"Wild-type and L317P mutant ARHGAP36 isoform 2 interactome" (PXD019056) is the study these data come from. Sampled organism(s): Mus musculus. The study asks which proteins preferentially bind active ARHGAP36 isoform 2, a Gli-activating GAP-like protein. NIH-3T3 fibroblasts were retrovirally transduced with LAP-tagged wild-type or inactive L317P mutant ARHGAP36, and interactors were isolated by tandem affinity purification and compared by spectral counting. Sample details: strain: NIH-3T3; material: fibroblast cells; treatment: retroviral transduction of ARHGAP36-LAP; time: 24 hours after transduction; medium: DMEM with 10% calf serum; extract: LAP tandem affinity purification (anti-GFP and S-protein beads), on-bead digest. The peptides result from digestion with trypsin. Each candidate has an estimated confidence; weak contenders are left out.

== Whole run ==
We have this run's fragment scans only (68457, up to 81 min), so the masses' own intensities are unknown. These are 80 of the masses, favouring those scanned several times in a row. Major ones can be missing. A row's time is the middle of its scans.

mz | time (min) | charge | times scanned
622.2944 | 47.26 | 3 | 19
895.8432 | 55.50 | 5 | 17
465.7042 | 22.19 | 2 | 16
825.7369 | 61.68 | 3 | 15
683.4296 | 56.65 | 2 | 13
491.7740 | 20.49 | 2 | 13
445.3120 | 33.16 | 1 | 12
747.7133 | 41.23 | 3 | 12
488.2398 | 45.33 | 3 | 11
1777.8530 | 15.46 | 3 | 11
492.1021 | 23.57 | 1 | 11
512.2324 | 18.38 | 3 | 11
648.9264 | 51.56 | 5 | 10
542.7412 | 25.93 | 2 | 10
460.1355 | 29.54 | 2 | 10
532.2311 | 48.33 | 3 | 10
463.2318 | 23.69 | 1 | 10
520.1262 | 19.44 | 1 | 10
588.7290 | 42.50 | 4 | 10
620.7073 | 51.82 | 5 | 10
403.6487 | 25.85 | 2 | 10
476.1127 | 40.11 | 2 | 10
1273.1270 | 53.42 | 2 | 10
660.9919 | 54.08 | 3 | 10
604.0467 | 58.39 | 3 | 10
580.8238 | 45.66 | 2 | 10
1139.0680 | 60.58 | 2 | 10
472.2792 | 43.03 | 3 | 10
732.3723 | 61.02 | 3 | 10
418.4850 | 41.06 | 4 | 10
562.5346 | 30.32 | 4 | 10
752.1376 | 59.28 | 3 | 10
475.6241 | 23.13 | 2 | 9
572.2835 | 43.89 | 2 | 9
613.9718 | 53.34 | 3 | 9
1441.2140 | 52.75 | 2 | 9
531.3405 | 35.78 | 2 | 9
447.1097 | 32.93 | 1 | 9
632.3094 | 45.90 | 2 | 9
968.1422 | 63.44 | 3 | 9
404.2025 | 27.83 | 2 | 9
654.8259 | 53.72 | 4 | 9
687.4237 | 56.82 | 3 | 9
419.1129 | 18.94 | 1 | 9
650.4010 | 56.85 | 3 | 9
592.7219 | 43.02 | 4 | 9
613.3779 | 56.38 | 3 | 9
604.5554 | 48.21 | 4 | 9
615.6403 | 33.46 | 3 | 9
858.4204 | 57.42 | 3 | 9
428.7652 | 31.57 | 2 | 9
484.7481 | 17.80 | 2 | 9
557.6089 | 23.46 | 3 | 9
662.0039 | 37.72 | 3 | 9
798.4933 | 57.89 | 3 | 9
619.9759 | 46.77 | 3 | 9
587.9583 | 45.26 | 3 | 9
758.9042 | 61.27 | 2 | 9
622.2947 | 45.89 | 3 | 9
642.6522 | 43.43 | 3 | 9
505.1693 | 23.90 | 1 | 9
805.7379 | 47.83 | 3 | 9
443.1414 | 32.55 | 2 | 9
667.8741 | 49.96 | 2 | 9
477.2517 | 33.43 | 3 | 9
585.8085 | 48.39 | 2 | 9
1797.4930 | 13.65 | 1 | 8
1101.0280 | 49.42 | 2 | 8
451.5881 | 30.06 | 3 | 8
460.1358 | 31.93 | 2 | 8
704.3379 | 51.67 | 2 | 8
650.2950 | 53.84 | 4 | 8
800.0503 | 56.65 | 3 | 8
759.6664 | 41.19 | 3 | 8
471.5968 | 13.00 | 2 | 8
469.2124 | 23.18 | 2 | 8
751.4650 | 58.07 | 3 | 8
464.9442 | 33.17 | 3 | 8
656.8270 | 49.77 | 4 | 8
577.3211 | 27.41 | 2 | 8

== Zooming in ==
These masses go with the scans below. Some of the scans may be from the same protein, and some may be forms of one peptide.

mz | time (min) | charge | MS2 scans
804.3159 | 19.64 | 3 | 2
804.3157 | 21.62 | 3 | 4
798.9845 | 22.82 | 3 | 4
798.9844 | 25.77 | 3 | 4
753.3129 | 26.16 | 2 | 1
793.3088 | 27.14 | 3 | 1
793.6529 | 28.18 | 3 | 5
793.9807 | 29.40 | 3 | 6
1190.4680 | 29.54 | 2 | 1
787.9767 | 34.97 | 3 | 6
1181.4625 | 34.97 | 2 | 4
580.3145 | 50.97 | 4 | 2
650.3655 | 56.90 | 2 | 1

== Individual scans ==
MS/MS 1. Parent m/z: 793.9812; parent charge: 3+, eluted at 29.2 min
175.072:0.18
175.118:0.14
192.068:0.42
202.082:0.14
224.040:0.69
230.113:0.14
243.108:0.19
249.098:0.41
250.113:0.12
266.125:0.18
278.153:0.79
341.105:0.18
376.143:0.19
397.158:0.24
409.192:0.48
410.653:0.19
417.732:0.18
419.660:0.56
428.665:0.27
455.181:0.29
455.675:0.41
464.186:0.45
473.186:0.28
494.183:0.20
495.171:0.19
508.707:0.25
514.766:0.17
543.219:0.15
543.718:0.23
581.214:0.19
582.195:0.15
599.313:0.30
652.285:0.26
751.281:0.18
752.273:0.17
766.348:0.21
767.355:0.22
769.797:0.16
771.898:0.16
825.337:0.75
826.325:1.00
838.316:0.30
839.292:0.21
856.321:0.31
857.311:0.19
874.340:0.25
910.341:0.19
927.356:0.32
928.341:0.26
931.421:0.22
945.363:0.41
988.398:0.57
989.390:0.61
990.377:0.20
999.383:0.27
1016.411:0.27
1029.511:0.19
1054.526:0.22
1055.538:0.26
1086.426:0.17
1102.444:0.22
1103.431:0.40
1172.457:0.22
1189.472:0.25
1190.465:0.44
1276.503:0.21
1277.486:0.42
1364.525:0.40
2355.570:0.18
Fragment matches: [(278.153, "y2 +MK"), (409.192, "y3 +M"), (652.285, "y5 +N(+0.98)Q"), (826.325, "y6 +C(+71.04)"), (989.390, "y7 +Y"), (1364.525, "y11"), (266.125, "b2 +QH"), (397.158, "b3 +M"), (874.340, "b8"), (945.363, "b9 +A"), (473.186, "b9 2+"), (1016.411, "b10 +A"), (508.707, "b10 2+"), (1103.431, "b11 +S"), (1190.465, "b12 +S"), (1277.486, "b13 +S"), (249.098, "b2-NH3"), (494.183, "b4-H2O"), (495.171, "b4-NH3"), (581.214, "b5-H2O"), (582.195, "b5-NH3"), (856.321, "b8-H2O"), (857.311, "b8-NH3"), (428.665, "b8-H2O 2+"), (927.356, "b9-H2O"), (928.341, "b9-NH3"), (464.186, "b9-H2O 2+"), (999.383, "b10-NH3"), (1086.426, "b11-NH3"), (543.219, "b11-H2O 2+"), (543.718, "b11-NH3 2+"), (1172.457, "b12-H2O"), (175.072, "int SS"), (202.082, "int SN"), (230.113, "int SAA"), (376.143, "int SSSN")]
Top hit: QHMDSSTSAASSSNYC(+71.04)N(+0.98)QMMK [45%]; else QHMDSSTSAASSSNYC(+71.04)NQ(+0.98)MMK [40%]; else QHMDSSTSAASSSN(+0.98)YC(+71.04)NQMMK [15%]
These differ only in where the modification sits.
Source protein: Ribonuclease pancreatic (RNASE1, P61823, Bos taurus), a common contaminant

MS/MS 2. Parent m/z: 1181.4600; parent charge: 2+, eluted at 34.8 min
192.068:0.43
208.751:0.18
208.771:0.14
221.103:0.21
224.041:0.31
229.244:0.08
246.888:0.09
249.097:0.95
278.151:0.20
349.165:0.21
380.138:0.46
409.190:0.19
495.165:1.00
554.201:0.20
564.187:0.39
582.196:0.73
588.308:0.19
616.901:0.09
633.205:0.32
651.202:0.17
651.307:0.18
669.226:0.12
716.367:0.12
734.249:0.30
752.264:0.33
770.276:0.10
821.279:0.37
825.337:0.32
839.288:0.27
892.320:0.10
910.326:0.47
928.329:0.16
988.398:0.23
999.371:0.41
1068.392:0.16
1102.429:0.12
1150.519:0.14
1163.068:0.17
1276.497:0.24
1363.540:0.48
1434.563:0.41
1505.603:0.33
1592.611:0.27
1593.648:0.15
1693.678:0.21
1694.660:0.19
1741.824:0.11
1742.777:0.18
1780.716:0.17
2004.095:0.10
Fragment matches: [(278.151, "y2 +MK"), (409.190, "y3 +M"), (651.307, "y5 +NQ"), (825.337, "y6 +C(+71.04)"), (988.398, "y7 +Y"), (1102.429, "y8 +N"), (1276.497, "y10 +SS"), (1363.540, "y11 +S"), (1434.563, "y12 +A"), (1505.603, "y13 +A"), (1592.611, "y14 +S"), (1693.678, "y15 +T"), (1780.716, "y16 +S"), (249.097, "b2 +(-17.03)-QH"), (380.138, "b3 +M"), (495.165, "b4 +D"), (582.196, "b5 +S"), (669.226, "b6 +S"), (770.276, "b7 +T"), (928.329, "b9 +SA"), (999.371, "b10 +A"), (564.187, "b5-H2O"), (651.202, "b6-H2O"), (752.264, "b7-H2O"), (839.288, "b8-H2O"), (910.326, "b9-H2O"), (1068.392, "b11-H2O"), (221.103, "a2"), (554.201, "a5")]
Top hit: (-17.03)-QHMDSSTSAASSSNYC(+71.04)NQMMK [99%]
Source protein: Ribonuclease pancreatic (RNASE1, P61823, Bos taurus), a common contaminant

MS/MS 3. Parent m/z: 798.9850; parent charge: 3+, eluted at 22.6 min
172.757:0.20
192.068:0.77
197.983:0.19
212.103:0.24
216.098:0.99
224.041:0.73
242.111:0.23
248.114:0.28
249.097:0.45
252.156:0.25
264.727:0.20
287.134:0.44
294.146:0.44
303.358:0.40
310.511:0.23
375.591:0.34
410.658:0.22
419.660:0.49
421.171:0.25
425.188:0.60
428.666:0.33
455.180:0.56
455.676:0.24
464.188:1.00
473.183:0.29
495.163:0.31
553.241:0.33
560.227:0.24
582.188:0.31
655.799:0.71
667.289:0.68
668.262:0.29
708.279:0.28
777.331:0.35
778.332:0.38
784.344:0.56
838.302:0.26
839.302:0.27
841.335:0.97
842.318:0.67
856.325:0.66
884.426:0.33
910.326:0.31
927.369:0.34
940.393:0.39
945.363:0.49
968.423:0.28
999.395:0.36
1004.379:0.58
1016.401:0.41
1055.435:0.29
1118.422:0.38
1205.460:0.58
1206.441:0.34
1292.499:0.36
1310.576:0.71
Fragment matches: [(294.146, "y2 +M(+15.99)K"), (425.188, "y3 +M"), (553.241, "y4 +Q"), (667.289, "y5 +N"), (841.335, "y6 +C(+71.04)"), (421.171, "y6 2+"), (1004.379, "y7 +Y"), (1118.422, "y8 +N"), (1205.460, "y9 +S"), (1292.499, "y10 +S"), (945.363, "b9"), (473.183, "b9 2+"), (1016.401, "b10 +A"), (777.331, "y6-CH4SO"), (940.393, "y7-CH4SO"), (248.114, "b2-H2O"), (249.097, "b2-NH3"), (495.163, "b4-NH3"), (582.188, "b5-NH3"), (856.325, "b8-H2O"), (428.666, "b8-H2O 2+"), (927.369, "b9-H2O"), (464.188, "b9-H2O 2+"), (999.395, "b10-NH3")]
Top hit: QHMDSSTSAASSSNYC(+71.04)NQMM(+15.99)K [95%]; else QHMDSSTSAASSSNYC(+71.04)NQM(+15.99)MK [5%]
These differ only in where the modification sits.
Source protein: Ribonuclease pancreatic (RNASE1, P61823, Bos taurus), a common contaminant

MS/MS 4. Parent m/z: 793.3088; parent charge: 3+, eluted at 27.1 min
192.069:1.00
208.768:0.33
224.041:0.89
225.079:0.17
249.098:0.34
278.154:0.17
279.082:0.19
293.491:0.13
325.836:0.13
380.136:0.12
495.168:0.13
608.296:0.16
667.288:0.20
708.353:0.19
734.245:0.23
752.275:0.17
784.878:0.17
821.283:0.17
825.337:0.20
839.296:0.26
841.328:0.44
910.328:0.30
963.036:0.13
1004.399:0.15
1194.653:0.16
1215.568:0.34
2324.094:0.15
Compared with scan 2, this peptide measures about 16.00 Da heavier. Recurring here: that scan's b2, b3, b4 and y2. Moved by the same mass: that scan's y6 to 841.328, y7 to 1004.399.
Fragment matches: [(278.154, "y2 +MK"), (667.288, "y5 +NQM(+15.99)"), (841.328, "y6 +C(+71.04)"), (1004.399, "y7 +Y"), (249.098, "b2 +(-17.03)-QH"), (380.136, "b3 +M"), (495.168, "b4 +D"), (752.275, "b7-H2O"), (839.296, "b8-H2O"), (910.328, "b9-H2O")]
Top hit: (-17.03)-QHMDSSTSAASSSNYC(+71.04)NQM(+15.99)MK [75%]; else (-17.03)-QHMDSSTSAASSSNYC(+71.04)NQMM(+15.99)K [10%]
These differ only in where the modification sits.
Source protein: Ribonuclease pancreatic (RNASE1, P61823, Bos taurus), a common contaminant

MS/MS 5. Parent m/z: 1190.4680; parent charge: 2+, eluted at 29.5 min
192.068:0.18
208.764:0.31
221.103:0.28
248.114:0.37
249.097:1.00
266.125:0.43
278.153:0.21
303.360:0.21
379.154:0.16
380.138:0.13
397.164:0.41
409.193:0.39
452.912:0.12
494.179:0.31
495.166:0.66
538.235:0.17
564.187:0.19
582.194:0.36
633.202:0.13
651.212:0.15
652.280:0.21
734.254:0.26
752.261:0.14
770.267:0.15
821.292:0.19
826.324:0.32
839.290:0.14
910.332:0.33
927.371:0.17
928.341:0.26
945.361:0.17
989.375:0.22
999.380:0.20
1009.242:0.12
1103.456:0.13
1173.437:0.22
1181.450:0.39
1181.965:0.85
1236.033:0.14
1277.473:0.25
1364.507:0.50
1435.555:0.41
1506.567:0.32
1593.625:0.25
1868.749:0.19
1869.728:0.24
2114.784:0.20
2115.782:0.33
Against scan 3, the neutral mass is about 15.01 Da lighter. Recurring here: that scan's b9. Moved by the same mass: scan 3's y4 to 538.235, y5 to 652.280, y6 to 826.324, y7 to 989.375, y10 to 1277.473.
Fragment matches: [(278.153, "y2 +MK"), (409.193, "y3 +M"), (538.235, "y4 +Q(+0.98)"), (652.280, "y5 +N"), (826.324, "y6 +C(+71.04)"), (989.375, "y7 +Y"), (1277.473, "y10 +SSN"), (1364.507, "y11 +S"), (1435.555, "y12 +A"), (1593.625, "y14 +SA"), (1868.749, "y17 +SST"), (2114.784, "y19 +MD"), (266.125, "b2 +QH"), (397.164, "b3 +M"), (945.361, "b9"), (1103.456, "b11 +AS"), (248.114, "b2-H2O"), (249.097, "b2-NH3"), (379.154, "b3-H2O"), (380.138, "b3-NH3"), (494.179, "b4-H2O"), (495.166, "b4-NH3"), (582.194, "b5-NH3"), (770.267, "b7-NH3"), (927.371, "b9-H2O"), (928.341, "b9-NH3"), (999.380, "b10-NH3"), (1173.437, "b12-NH3"), (1181.450, "precursor-H2O 2+"), (1181.965, "precursor-NH3 2+"), (2115.782, "y19 13C")]
Top hit: QHMDSSTSAASSSNYC(+71.04)NQ(+0.98)MMK [95%]
Source protein: Ribonuclease pancreatic (RNASE1, P61823, Bos taurus), a common contaminant

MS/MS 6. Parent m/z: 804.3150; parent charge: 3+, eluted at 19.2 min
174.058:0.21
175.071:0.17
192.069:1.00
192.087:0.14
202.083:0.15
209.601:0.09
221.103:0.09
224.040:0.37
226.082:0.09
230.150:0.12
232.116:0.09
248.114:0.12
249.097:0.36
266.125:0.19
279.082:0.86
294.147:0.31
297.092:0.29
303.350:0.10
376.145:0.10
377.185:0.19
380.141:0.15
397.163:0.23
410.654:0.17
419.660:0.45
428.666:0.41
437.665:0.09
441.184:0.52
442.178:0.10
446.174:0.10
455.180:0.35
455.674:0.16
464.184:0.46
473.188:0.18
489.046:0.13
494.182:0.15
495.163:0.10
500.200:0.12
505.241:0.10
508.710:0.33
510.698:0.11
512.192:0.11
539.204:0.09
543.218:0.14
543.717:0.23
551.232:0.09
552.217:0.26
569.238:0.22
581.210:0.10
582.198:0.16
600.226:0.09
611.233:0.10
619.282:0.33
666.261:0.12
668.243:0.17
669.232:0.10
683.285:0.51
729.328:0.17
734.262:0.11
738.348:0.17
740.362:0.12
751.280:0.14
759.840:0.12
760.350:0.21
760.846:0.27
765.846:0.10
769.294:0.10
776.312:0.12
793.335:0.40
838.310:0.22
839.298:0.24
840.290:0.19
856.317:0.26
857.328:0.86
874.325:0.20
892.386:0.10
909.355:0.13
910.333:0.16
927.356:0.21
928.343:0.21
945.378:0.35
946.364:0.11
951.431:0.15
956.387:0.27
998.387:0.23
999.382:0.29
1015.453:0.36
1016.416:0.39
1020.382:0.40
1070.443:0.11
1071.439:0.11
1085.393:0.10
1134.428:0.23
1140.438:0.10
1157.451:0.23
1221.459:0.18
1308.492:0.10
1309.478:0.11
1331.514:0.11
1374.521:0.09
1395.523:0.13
Against scan 3, this peptide measures about 15.99 Da heavier. The peaks in common include scan 3's b9, b9 2+, b10 and y2. Moved by the same mass: that scan's y3 to 441.184, y4 to 569.238, y5 to 683.285, y6 to 857.328, y7 to 1020.382.
Fragment matches: [(294.147, "y2 +M(+15.99)K"), (441.184, "y3 +M(+15.99)"), (569.238, "y4 +Q"), (683.285, "y5 +N"), (857.328, "y6 +C(+71.04)"), (1020.382, "y7 +Y"), (510.698, "y7 2+"), (1134.428, "y8 +N"), (1221.459, "y9 +S"), (611.233, "y9 2+"), (1308.492, "y10 +S"), (1395.523, "y11 +S"), (769.294, "y13 2+ +AA"), (266.125, "b2 +QH"), (397.163, "b3 +M"), (512.192, "b4 +D"), (874.325, "b8"), (437.665, "b8 2+"), (945.378, "b9 +A"), (473.188, "b9 2+"), (1016.416, "b10 +A"), (508.710, "b10 2+"), (552.217, "b11 2+ +S"), (230.150, "y2-CH4SO"), (377.185, "y3-CH4SO"), (505.241, "y4-CH4SO"), (551.232, "y4-H2O"), (619.282, "y5-CH4SO"), (666.261, "y5-NH3"), (840.290, "y6-NH3"), (956.387, "y7-CH4SO"), (248.114, "b2-H2O"), (249.097, "b2-NH3"), (380.141, "b3-NH3"), (494.182, "b4-H2O"), (495.163, "b4-NH3"), (581.210, "b5-H2O"), (582.198, "b5-NH3"), (668.243, "b6-H2O"), (669.232, "b6-NH3"), (856.317, "b8-H2O"), (428.666, "b8-H2O 2+"), (927.356, "b9-H2O"), (928.343, "b9-NH3"), (464.184, "b9-H2O 2+"), (998.387, "b10-H2O"), (999.382, "b10-NH3"), (500.200, "b10-NH3 2+"), (543.218, "b11-H2O 2+"), (543.717, "b11-NH3 2+"), (1374.521, "b14-NH3"), (175.071, "int SS"), (202.083, "int SN"), (376.145, "int SSSN")]
Top hit: QHMDSSTSAASSSNYC(+71.04)NQM(+15.99)M(+15.99)K [99%]
Source protein: Ribonuclease pancreatic (RNASE1, P61823, Bos taurus), a common contaminant

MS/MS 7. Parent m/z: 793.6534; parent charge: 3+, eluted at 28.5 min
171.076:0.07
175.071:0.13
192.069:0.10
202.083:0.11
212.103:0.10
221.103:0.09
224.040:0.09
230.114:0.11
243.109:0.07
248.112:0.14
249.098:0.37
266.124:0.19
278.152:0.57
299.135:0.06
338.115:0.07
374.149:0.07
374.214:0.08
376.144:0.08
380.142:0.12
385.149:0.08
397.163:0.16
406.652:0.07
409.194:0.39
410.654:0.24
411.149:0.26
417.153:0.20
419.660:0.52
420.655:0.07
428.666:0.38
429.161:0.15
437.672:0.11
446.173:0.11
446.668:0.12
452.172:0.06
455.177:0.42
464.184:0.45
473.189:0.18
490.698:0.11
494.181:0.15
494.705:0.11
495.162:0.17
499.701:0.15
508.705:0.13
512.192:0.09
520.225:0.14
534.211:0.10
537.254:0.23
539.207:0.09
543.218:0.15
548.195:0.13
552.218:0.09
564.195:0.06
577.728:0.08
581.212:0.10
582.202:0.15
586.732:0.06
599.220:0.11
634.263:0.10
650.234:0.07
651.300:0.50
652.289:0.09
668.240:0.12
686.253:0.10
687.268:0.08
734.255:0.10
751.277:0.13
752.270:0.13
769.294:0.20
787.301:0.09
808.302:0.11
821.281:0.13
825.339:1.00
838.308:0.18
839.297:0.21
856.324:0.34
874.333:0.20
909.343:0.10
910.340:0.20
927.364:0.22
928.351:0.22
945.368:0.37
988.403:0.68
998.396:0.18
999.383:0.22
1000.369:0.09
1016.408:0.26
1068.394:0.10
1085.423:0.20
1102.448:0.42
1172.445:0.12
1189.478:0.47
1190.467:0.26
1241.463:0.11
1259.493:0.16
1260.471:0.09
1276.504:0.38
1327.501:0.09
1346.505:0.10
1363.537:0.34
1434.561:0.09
Against scan 5, this peptide measures about 0.98 Da lighter. The peaks in common include scan 5's b2, b3, b9, y2 and y3. Moved by the same mass: scan 5's y4 to 537.254, y5 to 651.300, y6 to 825.339, y7 to 988.403, y10 to 1276.504.
Fragment matches: [(278.152, "y2 +MK"), (409.194, "y3 +M"), (537.254, "y4 +Q"), (651.300, "y5 +N"), (825.339, "y6 +C(+71.04)"), (988.403, "y7 +Y"), (494.705, "y7 2+"), (1102.448, "y8 +N"), (1189.478, "y9 +S"), (1276.504, "y10 +S"), (1363.537, "y11 +S"), (1434.561, "y12 +A"), (266.124, "b2 +QH"), (397.163, "b3 +M"), (512.192, "b4 +D"), (599.220, "b5 +S"), (686.253, "b6 +S"), (787.301, "b7 +T"), (874.333, "b8 +S"), (437.672, "b8 2+"), (945.368, "b9 +A"), (473.189, "b9 2+"), (1016.408, "b10 +A"), (508.705, "b10 2+"), (552.218, "b11 2+ +S"), (1190.467, "b12 +S"), (520.225, "y4-NH3"), (634.263, "y5-NH3"), (808.302, "y6-NH3"), (1346.505, "y11-NH3"), (248.112, "b2-H2O"), (249.098, "b2-NH3"), (380.142, "b3-NH3"), (494.181, "b4-H2O"), (495.162, "b4-NH3"), (581.212, "b5-H2O"), (582.202, "b5-NH3"), (668.240, "b6-H2O"), (769.294, "b7-H2O"), (385.149, "b7-H2O 2+"), (856.324, "b8-H2O"), (428.666, "b8-H2O 2+"), (429.161, "b8-NH3 2+"), (927.364, "b9-H2O"), (928.351, "b9-NH3"), (464.184, "b9-H2O 2+"), (998.396, "b10-H2O"), (999.383, "b10-NH3"), (499.701, "b10-H2O 2+"), (1085.423, "b11-H2O"), (543.218, "b11-H2O 2+"), (1172.445, "b12-H2O"), (586.732, "b12-H2O 2+"), (1259.493, "b13-H2O"), (1260.471, "b13-NH3"), (687.268, "b14-H2O 2+"), (175.071, "int SS"), (202.083, "int SN"), (212.103, "int SAA-H2O"), (230.114, "int SAA"), (243.109, "int NQ"), (338.115, "int YC(+71.04)"), (374.149, "int NQM"), (376.144, "int SSSN"), (417.153, "int C(+71.04)NQ"), (548.195, "int C(+71.04)NQM")]
Top hit: QHMDSSTSAASSSNYC(+71.04)NQMMK [99%]
Source protein: Ribonuclease pancreatic (RNASE1, P61823, Bos taurus), a common contaminant

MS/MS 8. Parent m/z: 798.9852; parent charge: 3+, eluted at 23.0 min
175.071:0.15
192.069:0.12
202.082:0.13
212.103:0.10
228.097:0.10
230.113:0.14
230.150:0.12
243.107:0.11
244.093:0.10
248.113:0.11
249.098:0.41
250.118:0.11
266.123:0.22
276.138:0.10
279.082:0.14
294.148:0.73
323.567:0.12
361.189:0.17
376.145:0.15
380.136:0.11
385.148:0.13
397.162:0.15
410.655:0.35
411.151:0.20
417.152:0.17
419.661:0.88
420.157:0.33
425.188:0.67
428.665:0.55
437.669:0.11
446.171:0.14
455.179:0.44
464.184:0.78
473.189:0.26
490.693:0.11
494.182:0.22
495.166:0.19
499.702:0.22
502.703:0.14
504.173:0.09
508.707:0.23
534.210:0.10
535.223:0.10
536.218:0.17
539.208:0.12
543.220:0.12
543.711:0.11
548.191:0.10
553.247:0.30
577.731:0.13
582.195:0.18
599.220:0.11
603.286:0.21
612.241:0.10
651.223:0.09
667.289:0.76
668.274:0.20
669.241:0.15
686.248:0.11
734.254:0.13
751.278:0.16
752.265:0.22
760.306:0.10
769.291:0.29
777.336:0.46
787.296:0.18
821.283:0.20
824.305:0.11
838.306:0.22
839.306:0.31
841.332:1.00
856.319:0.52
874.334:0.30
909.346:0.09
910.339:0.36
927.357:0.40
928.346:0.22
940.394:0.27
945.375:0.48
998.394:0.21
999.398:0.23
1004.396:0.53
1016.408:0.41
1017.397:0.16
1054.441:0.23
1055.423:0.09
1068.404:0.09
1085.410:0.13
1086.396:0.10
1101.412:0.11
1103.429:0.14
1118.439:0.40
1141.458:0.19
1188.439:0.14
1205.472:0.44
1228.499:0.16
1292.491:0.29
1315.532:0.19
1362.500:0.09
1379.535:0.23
The same precursor as scan 3 and at about the same time. The peaks in common include that scan's y3, y4, y5, y6, y7, y8, y9 and y10.
Fragment matches: [(294.148, "y2 +M(+15.99)K"), (425.188, "y3 +M"), (553.247, "y4 +Q"), (667.289, "y5 +N"), (841.332, "y6 +C(+71.04)"), (1004.396, "y7 +Y"), (502.703, "y7 2+"), (1118.439, "y8 +N"), (1205.472, "y9 +S"), (1292.491, "y10 +S"), (1379.535, "y11 +S"), (266.123, "b2 +QH"), (397.162, "b3 +M"), (599.220, "b5 +DS"), (686.248, "b6 +S"), (787.296, "b7 +T"), (874.334, "b8 +S"), (437.669, "b8 2+"), (945.375, "b9 +A"), (473.189, "b9 2+"), (1016.408, "b10 +A"), (508.707, "b10 2+"), (1103.429, "b11 +S"), (230.150, "y2-CH4SO"), (276.138, "y2-H2O"), (361.189, "y3-CH4SO"), (536.218, "y4-NH3"), (603.286, "y5-CH4SO"), (777.336, "y6-CH4SO"), (824.305, "y6-NH3"), (940.394, "y7-CH4SO"), (1054.441, "y8-CH4SO"), (1101.412, "y8-NH3"), (1188.439, "y9-NH3"), (1228.499, "y10-CH4SO"), (1315.532, "y11-CH4SO"), (1362.500, "y11-NH3"), (248.113, "b2-H2O"), (249.098, "b2-NH3"), (380.136, "b3-NH3"), (494.182, "b4-H2O"), (495.166, "b4-NH3"), (582.195, "b5-NH3"), (769.291, "b7-H2O"), (385.148, "b7-H2O 2+"), (856.319, "b8-H2O"), (428.665, "b8-H2O 2+"), (927.357, "b9-H2O"), (928.346, "b9-NH3"), (464.184, "b9-H2O 2+"), (998.394, "b10-H2O"), (499.702, "b10-H2O 2+"), (1086.396, "b11-NH3"), (543.220, "b11-H2O 2+"), (543.711, "b11-NH3 2+"), (175.071, "int SS"), (202.082, "int SN"), (212.103, "int SAA-H2O"), (230.113, "int SAA"), (243.107, "int NQ"), (279.082, "int MM(+15.99)"), (376.145, "int SSSN"), (417.152, "int C(+71.04)NQ"), (548.191, "int C(+71.04)NQM"), (999.398, "b10-H2O 13C")]
Top hit: QHMDSSTSAASSSNYC(+71.04)NQMM(+15.99)K [98%]
Source protein: Ribonuclease pancreatic (RNASE1, P61823, Bos taurus), a common contaminant

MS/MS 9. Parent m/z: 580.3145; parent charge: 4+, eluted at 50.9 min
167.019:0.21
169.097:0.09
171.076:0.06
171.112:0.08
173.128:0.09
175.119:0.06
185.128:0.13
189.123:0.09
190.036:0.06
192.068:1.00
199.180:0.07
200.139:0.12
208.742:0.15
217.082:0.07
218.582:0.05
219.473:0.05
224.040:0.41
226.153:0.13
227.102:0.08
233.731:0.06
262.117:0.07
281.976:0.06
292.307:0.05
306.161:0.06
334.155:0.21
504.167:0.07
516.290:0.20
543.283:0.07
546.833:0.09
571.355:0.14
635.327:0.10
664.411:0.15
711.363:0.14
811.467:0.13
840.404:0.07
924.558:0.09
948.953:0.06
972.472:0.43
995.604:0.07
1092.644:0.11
Fragment matches: [(664.411, "y6"), (811.467, "y7 +F"), (924.558, "y8 +L"), (995.604, "y9 +A"), (1092.644, "y10 +P"), (546.833, "y10 2+"), (171.112, "b2 +GI")]
Top hit: GIPKPESEATSEPALFGPHILK [90%]
Source protein: Mitochondrial fission regulator 1 (Mtfr1, Q99MB2)

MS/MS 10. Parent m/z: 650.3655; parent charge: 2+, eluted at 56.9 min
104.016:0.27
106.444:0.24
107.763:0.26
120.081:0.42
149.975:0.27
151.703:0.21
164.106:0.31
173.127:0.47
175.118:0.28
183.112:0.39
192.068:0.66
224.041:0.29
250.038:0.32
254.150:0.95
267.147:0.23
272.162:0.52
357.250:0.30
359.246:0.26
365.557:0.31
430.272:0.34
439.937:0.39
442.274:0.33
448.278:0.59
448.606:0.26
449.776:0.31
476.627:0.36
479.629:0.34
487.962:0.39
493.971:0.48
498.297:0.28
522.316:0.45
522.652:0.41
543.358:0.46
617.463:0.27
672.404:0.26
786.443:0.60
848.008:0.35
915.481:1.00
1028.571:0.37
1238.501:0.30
Fragment matches: [(175.118, "y1 +R"), (359.246, "y3 +AL"), (430.272, "y4 +A"), (543.358, "y5 +L"), (672.404, "y6 +E"), (786.443, "y7 +N"), (915.481, "y8 +E"), (1028.571, "y9 +L"), (272.162, "b3 +ISA"), (183.112, "b2-H2O"), (254.150, "b3-H2O"), (173.127, "a2")]
Top hit: ISALENELAALR [99%]
Source protein: Mitochondrial fission regulator 1 (Mtfr1, Q99MB2)

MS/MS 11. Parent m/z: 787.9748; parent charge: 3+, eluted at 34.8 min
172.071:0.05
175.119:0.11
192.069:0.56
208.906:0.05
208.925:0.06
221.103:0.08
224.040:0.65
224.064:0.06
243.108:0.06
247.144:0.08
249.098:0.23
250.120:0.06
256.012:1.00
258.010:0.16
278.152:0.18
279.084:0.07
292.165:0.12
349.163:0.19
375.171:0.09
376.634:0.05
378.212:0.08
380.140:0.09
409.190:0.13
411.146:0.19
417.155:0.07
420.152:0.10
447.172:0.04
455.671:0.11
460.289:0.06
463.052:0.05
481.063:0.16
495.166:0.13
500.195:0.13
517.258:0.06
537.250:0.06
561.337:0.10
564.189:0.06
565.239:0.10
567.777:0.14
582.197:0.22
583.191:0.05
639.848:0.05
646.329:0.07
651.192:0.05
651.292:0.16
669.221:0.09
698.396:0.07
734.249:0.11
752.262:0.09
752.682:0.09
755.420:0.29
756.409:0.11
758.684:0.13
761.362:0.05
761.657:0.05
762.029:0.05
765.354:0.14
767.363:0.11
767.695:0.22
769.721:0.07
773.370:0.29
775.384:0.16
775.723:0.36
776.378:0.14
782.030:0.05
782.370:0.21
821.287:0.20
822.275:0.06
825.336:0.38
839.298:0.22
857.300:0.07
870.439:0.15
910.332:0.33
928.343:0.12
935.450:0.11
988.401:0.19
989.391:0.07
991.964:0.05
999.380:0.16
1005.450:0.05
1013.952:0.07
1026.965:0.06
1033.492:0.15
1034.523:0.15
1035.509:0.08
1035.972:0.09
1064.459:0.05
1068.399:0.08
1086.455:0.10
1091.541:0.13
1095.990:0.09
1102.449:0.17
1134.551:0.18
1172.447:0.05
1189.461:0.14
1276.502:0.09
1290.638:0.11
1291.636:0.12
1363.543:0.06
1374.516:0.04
The same neutral mass as scan 2, at another charge and at about the same time. Shared peaks include that scan's y2, y3, y5, y6, y7, y8, y10 and y11.
Fragment matches: [(278.152, "y2 +MK"), (409.190, "y3 +M"), (537.250, "y4 +Q"), (651.292, "y5 +N"), (825.336, "y6 +C(+71.04)"), (988.401, "y7 +Y"), (1102.449, "y8 +N"), (1189.461, "y9 +S"), (1276.502, "y10 +S"), (1363.543, "y11 +S"), (249.098, "b2 +(-17.03)-QH"), (380.140, "b3 +M"), (495.166, "b4 +D"), (582.197, "b5 +S"), (669.221, "b6 +S"), (857.300, "b8 +TS"), (928.343, "b9 +A"), (999.380, "b10 +A"), (500.195, "b10 2+"), (1374.516, "b14"), (1172.447, "y9-NH3"), (564.189, "b5-H2O"), (752.262, "b7-H2O"), (376.634, "b7-H2O 2+"), (839.298, "b8-H2O"), (420.152, "b8-H2O 2+"), (910.332, "b9-H2O"), (455.671, "b9-H2O 2+"), (1068.399, "b11-H2O"), (221.103, "a2"), (417.155, "int C(+71.04)NQ")]
Top hit: (-17.03)-QHMDSSTSAASSSNYC(+71.04)NQMMK [99%]
Source protein: Ribonuclease pancreatic (RNASE1, P61823, Bos taurus), a common contaminant

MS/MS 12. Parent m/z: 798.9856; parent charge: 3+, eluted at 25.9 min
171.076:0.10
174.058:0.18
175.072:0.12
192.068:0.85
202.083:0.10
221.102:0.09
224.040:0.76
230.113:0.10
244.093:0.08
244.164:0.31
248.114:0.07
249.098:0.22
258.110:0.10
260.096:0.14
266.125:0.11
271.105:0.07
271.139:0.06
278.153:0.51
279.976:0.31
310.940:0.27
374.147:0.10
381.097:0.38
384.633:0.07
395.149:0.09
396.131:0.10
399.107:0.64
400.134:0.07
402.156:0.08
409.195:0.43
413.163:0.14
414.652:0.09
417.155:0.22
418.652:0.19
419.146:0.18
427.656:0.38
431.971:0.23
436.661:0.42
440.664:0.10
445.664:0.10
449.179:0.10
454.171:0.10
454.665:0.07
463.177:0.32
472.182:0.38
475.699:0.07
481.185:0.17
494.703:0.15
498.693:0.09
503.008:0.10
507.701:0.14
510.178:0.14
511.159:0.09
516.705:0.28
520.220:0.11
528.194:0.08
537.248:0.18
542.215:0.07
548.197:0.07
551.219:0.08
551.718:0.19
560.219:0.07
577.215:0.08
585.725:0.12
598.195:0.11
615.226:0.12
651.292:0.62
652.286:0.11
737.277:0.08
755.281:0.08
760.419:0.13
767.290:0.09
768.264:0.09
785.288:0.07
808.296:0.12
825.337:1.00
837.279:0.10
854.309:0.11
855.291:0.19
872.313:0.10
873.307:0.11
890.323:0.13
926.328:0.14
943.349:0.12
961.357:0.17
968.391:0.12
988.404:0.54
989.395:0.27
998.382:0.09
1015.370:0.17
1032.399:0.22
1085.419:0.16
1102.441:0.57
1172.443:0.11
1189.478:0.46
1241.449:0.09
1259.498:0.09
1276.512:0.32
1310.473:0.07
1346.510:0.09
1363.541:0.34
Against scan 7, the neutral mass is about 16.00 Da heavier. Recurring here: scan 7's y5, y6, y7, y7 2+, y8, y9, y10 and y11. Shifted by that mass, divided by the ion's charge: scan 7's b3 to 413.163, b4 to 528.194, b5 to 615.226, b8 to 890.323, b8 2+ to 445.664.
Fragment matches: [(278.153, "y2 +MK"), (409.195, "y3 +M"), (537.248, "y4 +Q"), (651.292, "y5 +N"), (825.337, "y6 +C(+71.04)"), (988.404, "y7 +Y"), (494.703, "y7 2+"), (1102.441, "y8 +N"), (551.718, "y8 2+"), (1189.478, "y9 +S"), (1276.512, "y10 +S"), (1363.541, "y11 +S"), (266.125, "b2 +QH"), (413.163, "b3 +M(+15.99)"), (528.194, "b4 +D"), (615.226, "b5 +S"), (402.156, "b7 2+ +ST"), (890.323, "b8 +S"), (445.664, "b8 2+"), (961.357, "b9 +A"), (481.185, "b9 2+"), (1032.399, "b10 +A"), (516.705, "b10 2+"), (560.219, "b11 2+ +S"), (520.220, "y4-NH3"), (1085.419, "y8-NH3"), (1172.443, "y9-NH3"), (1259.498, "y10-NH3"), (1346.510, "y11-NH3"), (248.114, "b2-H2O"), (249.098, "b2-NH3"), (395.149, "b3-H2O"), (396.131, "b3-NH3"), (510.178, "b4-H2O"), (511.159, "b4-NH3"), (598.195, "b5-NH3"), (785.288, "b7-H2O"), (872.313, "b8-H2O"), (873.307, "b8-NH3"), (436.661, "b8-H2O 2+"), (943.349, "b9-H2O"), (472.182, "b9-H2O 2+"), (1015.370, "b10-NH3"), (507.701, "b10-H2O 2+"), (551.219, "b11-H2O 2+"), (175.072, "int SS"), (202.083, "int SN"), (230.113, "int SAA"), (374.147, "int NQM"), (417.155, "int C(+71.04)NQ"), (548.197, "int C(+71.04)NQM")]
Top hit: QHM(+15.99)DSSTSAASSSNYC(+71.04)NQMMK [99%]
Source protein: Ribonuclease pancreatic (RNASE1, P61823, Bos taurus), a common contaminant

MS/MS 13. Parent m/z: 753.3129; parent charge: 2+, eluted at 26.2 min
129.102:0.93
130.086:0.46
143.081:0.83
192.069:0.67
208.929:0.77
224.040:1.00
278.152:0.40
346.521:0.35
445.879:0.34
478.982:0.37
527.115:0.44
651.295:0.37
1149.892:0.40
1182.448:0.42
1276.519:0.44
Against scan 7, this peptide measures about 873.33 Da lighter. Shared peaks include scan 7's y2, y5 and y10. Moved by the same mass: scan 7's b10 to 143.081 (b2 here).
Fragment matches: [(278.152, "y2 +MK"), (651.295, "y5 +NQM"), (1276.519, "y10"), (143.081, "b2 +AA"), (129.102, "y1-H2O"), (130.086, "y1-NH3")]
Top hit: AASSSNYC(+71.04)NQMMK [90%]
Source protein: Ribonuclease pancreatic (RNASE1, P61823, Bos taurus), a common contaminant

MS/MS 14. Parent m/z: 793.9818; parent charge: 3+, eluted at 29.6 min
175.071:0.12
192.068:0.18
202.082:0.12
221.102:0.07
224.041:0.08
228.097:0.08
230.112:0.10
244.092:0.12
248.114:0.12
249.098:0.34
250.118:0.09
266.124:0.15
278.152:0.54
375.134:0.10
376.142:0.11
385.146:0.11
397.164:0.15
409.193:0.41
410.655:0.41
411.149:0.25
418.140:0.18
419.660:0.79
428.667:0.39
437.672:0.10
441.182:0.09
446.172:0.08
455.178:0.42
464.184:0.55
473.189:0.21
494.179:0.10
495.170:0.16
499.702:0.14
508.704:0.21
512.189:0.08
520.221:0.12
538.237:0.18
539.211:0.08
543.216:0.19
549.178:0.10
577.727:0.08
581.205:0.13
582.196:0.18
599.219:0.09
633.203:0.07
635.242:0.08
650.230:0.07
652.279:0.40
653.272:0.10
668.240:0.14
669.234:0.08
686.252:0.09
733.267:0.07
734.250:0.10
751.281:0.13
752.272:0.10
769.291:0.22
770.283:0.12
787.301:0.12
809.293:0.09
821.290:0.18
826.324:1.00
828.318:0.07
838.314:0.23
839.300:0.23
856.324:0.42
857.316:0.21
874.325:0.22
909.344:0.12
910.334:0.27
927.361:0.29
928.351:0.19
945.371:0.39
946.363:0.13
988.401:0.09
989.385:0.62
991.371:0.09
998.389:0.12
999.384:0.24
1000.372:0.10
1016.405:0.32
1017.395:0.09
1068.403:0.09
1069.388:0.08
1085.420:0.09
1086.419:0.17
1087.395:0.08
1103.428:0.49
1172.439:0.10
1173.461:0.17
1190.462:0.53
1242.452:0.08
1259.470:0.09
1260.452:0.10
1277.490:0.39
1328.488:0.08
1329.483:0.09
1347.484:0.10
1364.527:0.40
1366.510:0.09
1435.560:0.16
Same neutral mass as scan 5, in a different charge state and at about the same time. The peaks in common include that scan's y2, y3, y4, y5, y6, y7, y11 and y12.
Fragment matches: [(278.152, "y2 +MK"), (409.193, "y3 +M"), (538.237, "y4 +Q(+0.98)"), (652.279, "y5 +N"), (826.324, "y6 +C(+71.04)"), (989.385, "y7 +Y"), (1364.527, "y11"), (1435.560, "y12 +A"), (266.124, "b2 +QH"), (397.164, "b3 +M"), (512.189, "b4 +D"), (599.219, "b5 +S"), (686.252, "b6 +S"), (787.301, "b7 +T"), (874.325, "b8 +S"), (437.672, "b8 2+"), (945.371, "b9 +A"), (473.189, "b9 2+"), (1016.405, "b10 +A"), (508.704, "b10 2+"), (1103.428, "b11 +S"), (1190.462, "b12 +S"), (1277.490, "b13 +S"), (520.221, "y4-H2O"), (635.242, "y5-NH3"), (809.293, "y6-NH3"), (1172.439, "y9-H2O"), (1259.470, "y10-H2O"), (1260.452, "y10-NH3"), (1347.484, "y11-NH3"), (248.114, "b2-H2O"), (249.098, "b2-NH3"), (494.179, "b4-H2O"), (495.170, "b4-NH3"), (581.205, "b5-H2O"), (582.196, "b5-NH3"), (668.240, "b6-H2O"), (669.234, "b6-NH3"), (769.291, "b7-H2O"), (770.283, "b7-NH3"), (385.146, "b7-H2O 2+"), (856.324, "b8-H2O"), (857.316, "b8-NH3"), (428.667, "b8-H2O 2+"), (927.361, "b9-H2O"), (928.351, "b9-NH3"), (464.184, "b9-H2O 2+"), (998.389, "b10-H2O"), (999.384, "b10-NH3"), (499.702, "b10-H2O 2+"), (1085.420, "b11-H2O"), (1086.419, "b11-NH3"), (543.216, "b11-H2O 2+"), (175.071, "int SS"), (202.082, "int SN"), (230.112, "int SAA"), (244.092, "int NQ(+0.98)"), (375.134, "int NQ(+0.98)M"), (376.142, "int SSSN"), (418.140, "int C(+71.04)NQ(+0.98)"), (549.178, "int C(+71.04)NQ(+0.98)M")]
Top hit: QHMDSSTSAASSSNYC(+71.04)NQ(+0.98)MMK [95%]; else QHMDSSTSAASSSNYC(+71.04)N(+0.98)QMMK [5%]
These differ only in where the modification sits.
Source protein: Ribonuclease pancreatic (RNASE1, P61823, Bos taurus), a common contaminant

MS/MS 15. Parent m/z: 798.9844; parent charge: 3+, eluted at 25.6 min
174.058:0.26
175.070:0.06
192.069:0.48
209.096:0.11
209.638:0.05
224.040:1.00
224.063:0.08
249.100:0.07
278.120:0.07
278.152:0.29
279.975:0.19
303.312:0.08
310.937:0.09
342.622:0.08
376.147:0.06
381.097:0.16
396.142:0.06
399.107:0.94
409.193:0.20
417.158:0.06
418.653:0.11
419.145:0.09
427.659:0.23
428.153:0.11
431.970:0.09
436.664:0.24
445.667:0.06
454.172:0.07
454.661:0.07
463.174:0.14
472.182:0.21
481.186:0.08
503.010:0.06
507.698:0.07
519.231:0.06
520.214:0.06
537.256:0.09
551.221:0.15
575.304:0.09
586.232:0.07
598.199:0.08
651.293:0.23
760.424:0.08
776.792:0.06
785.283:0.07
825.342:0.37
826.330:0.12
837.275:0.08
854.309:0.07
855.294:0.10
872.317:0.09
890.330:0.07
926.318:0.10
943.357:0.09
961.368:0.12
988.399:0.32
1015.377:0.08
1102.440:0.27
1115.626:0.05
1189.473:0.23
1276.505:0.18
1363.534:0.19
The same precursor as scan 12 and at about the same time. The peaks in common include that scan's y4, y5, y6, y7, y8, y9, y10 and y11.
Fragment matches: [(278.152, "y2 +MK"), (409.193, "y3 +M"), (537.256, "y4 +Q"), (651.293, "y5 +N"), (825.342, "y6 +C(+71.04)"), (988.399, "y7 +Y"), (1102.440, "y8 +N"), (1189.473, "y9 +S"), (1276.505, "y10 +S"), (1363.534, "y11 +S"), (890.330, "b8"), (445.667, "b8 2+"), (961.368, "b9 +A"), (481.186, "b9 2+"), (586.232, "y9-H2O 2+"), (249.100, "b2-NH3"), (598.199, "b5-NH3"), (342.622, "b6-H2O 2+"), (785.283, "b7-H2O"), (826.330, "b8-CH4SO"), (872.317, "b8-H2O"), (436.664, "b8-H2O 2+"), (943.357, "b9-H2O"), (472.182, "b9-H2O 2+"), (1015.377, "b10-NH3"), (507.698, "b10-H2O 2+"), (551.221, "b11-H2O 2+"), (776.792, "b15-H2O 2+"), (175.070, "int SS"), (376.147, "int SSSN")]
Top hit: QHM(+15.99)DSSTSAASSSNYC(+71.04)NQMMK [99%]
Source protein: Ribonuclease pancreatic (RNASE1, P61823, Bos taurus), a common contaminant

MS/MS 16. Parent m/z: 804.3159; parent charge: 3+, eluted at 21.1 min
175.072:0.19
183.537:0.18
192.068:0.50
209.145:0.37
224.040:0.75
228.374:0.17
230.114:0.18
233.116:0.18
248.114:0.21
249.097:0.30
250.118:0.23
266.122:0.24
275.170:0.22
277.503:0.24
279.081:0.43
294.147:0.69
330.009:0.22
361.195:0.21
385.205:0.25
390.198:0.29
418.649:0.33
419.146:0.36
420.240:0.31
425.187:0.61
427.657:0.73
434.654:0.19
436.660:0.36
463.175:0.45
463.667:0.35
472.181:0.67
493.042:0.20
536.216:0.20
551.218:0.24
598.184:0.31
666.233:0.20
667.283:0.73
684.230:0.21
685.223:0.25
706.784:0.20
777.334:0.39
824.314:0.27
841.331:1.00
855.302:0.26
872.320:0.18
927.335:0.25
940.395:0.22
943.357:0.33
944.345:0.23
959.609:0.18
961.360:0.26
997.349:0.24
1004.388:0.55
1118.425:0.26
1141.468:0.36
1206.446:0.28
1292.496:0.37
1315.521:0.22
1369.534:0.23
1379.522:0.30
Compared with scan 12, the neutral mass is about 15.99 Da heavier. Shared peaks include that scan's b2 and b9. Moved by the same mass: that scan's y2 to 294.147, y3 to 425.187, y5 to 667.283, y6 to 841.331, y7 to 1004.388.
Fragment matches: [(294.147, "y2 +M(+15.99)K"), (425.187, "y3 +M"), (667.283, "y5 +NQ"), (841.331, "y6 +C(+71.04)"), (1004.388, "y7 +Y"), (1118.425, "y8 +N"), (1292.496, "y10 +SS"), (1379.522, "y11 +S"), (266.122, "b2 +QH"), (961.360, "b9"), (1206.446, "b12 +ASS"), (536.216, "y4-NH3"), (777.334, "y6-CH4SO"), (824.314, "y6-NH3"), (940.395, "y7-CH4SO"), (1141.468, "y9-CH4SO"), (1315.521, "y11-CH4SO"), (248.114, "b2-H2O"), (249.097, "b2-NH3"), (598.184, "b5-NH3"), (684.230, "b6-H2O"), (685.223, "b6-NH3"), (872.320, "b8-H2O"), (436.660, "b8-H2O 2+"), (943.357, "b9-H2O"), (944.345, "b9-NH3"), (472.181, "b9-H2O 2+"), (551.218, "b11-H2O 2+"), (175.072, "int SS"), (279.081, "int MM(+15.99)")]
Top hit: QHM(+15.99)DSSTSAASSSNYC(+71.04)NQMM(+15.99)K [95%]
Source protein: Ribonuclease pancreatic (RNASE1, P61823, Bos taurus), a common contaminant

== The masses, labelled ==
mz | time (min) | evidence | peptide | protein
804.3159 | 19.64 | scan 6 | QHMDSSTSAASSSNYC(+71.04)NQM(+15.99)M(+15.99)K | RNASE1 of Bos taurus, a contaminant
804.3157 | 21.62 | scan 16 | QHM(+15.99)DSSTSAASSSNYC(+71.04)NQMM(+15.99)K | RNASE1 of Bos taurus, a contaminant
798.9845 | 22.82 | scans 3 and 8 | QHMDSSTSAASSSNYC(+71.04)NQMM(+15.99)K | RNASE1 of Bos taurus, a contaminant
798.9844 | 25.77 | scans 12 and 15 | QHM(+15.99)DSSTSAASSSNYC(+71.04)NQMMK | RNASE1 of Bos taurus, a contaminant
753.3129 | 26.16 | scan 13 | AASSSNYC(+71.04)NQMMK | RNASE1 of Bos taurus, a contaminant
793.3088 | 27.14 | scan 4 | (-17.03)-QHMDSSTSAASSSNYC(+71.04)NQM(+15.99)MK (site uncertain) | RNASE1 of Bos taurus, a contaminant
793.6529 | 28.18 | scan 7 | QHMDSSTSAASSSNYC(+71.04)NQMMK | RNASE1 of Bos taurus, a contaminant
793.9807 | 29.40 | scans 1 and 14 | QHMDSSTSAASSSNYC(+71.04)NQ(+0.98)MMK (site uncertain) | RNASE1 of Bos taurus, a contaminant
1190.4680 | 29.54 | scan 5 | QHMDSSTSAASSSNYC(+71.04)NQ(+0.98)MMK | RNASE1 of Bos taurus, a contaminant
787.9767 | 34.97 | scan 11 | (-17.03)-QHMDSSTSAASSSNYC(+71.04)NQMMK | RNASE1 of Bos taurus, a contaminant
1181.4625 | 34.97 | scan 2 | (-17.03)-QHMDSSTSAASSSNYC(+71.04)NQMMK | RNASE1 of Bos taurus, a contaminant
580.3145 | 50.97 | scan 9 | GIPKPESEATSEPALFGPHILK | Mtfr1
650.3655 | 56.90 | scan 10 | ISALENELAALR | Mtfr1

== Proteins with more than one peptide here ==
- Scans 1, 2, 3, 4, 5, 6, 7, 8, 11, 12, 13, 14, 15 and 16: 2 peptides of Ribonuclease pancreatic (RNASE1, P61823, Bos taurus), a common contaminant. These scans cover residues 37-57 of its 150 residues.
- Scans 9 and 10: 2 peptides of Mitochondrial fission regulator 1 (Mtfr1, Q99MB2). These scans cover residues 143-154 and 292-313 of its 328 residues.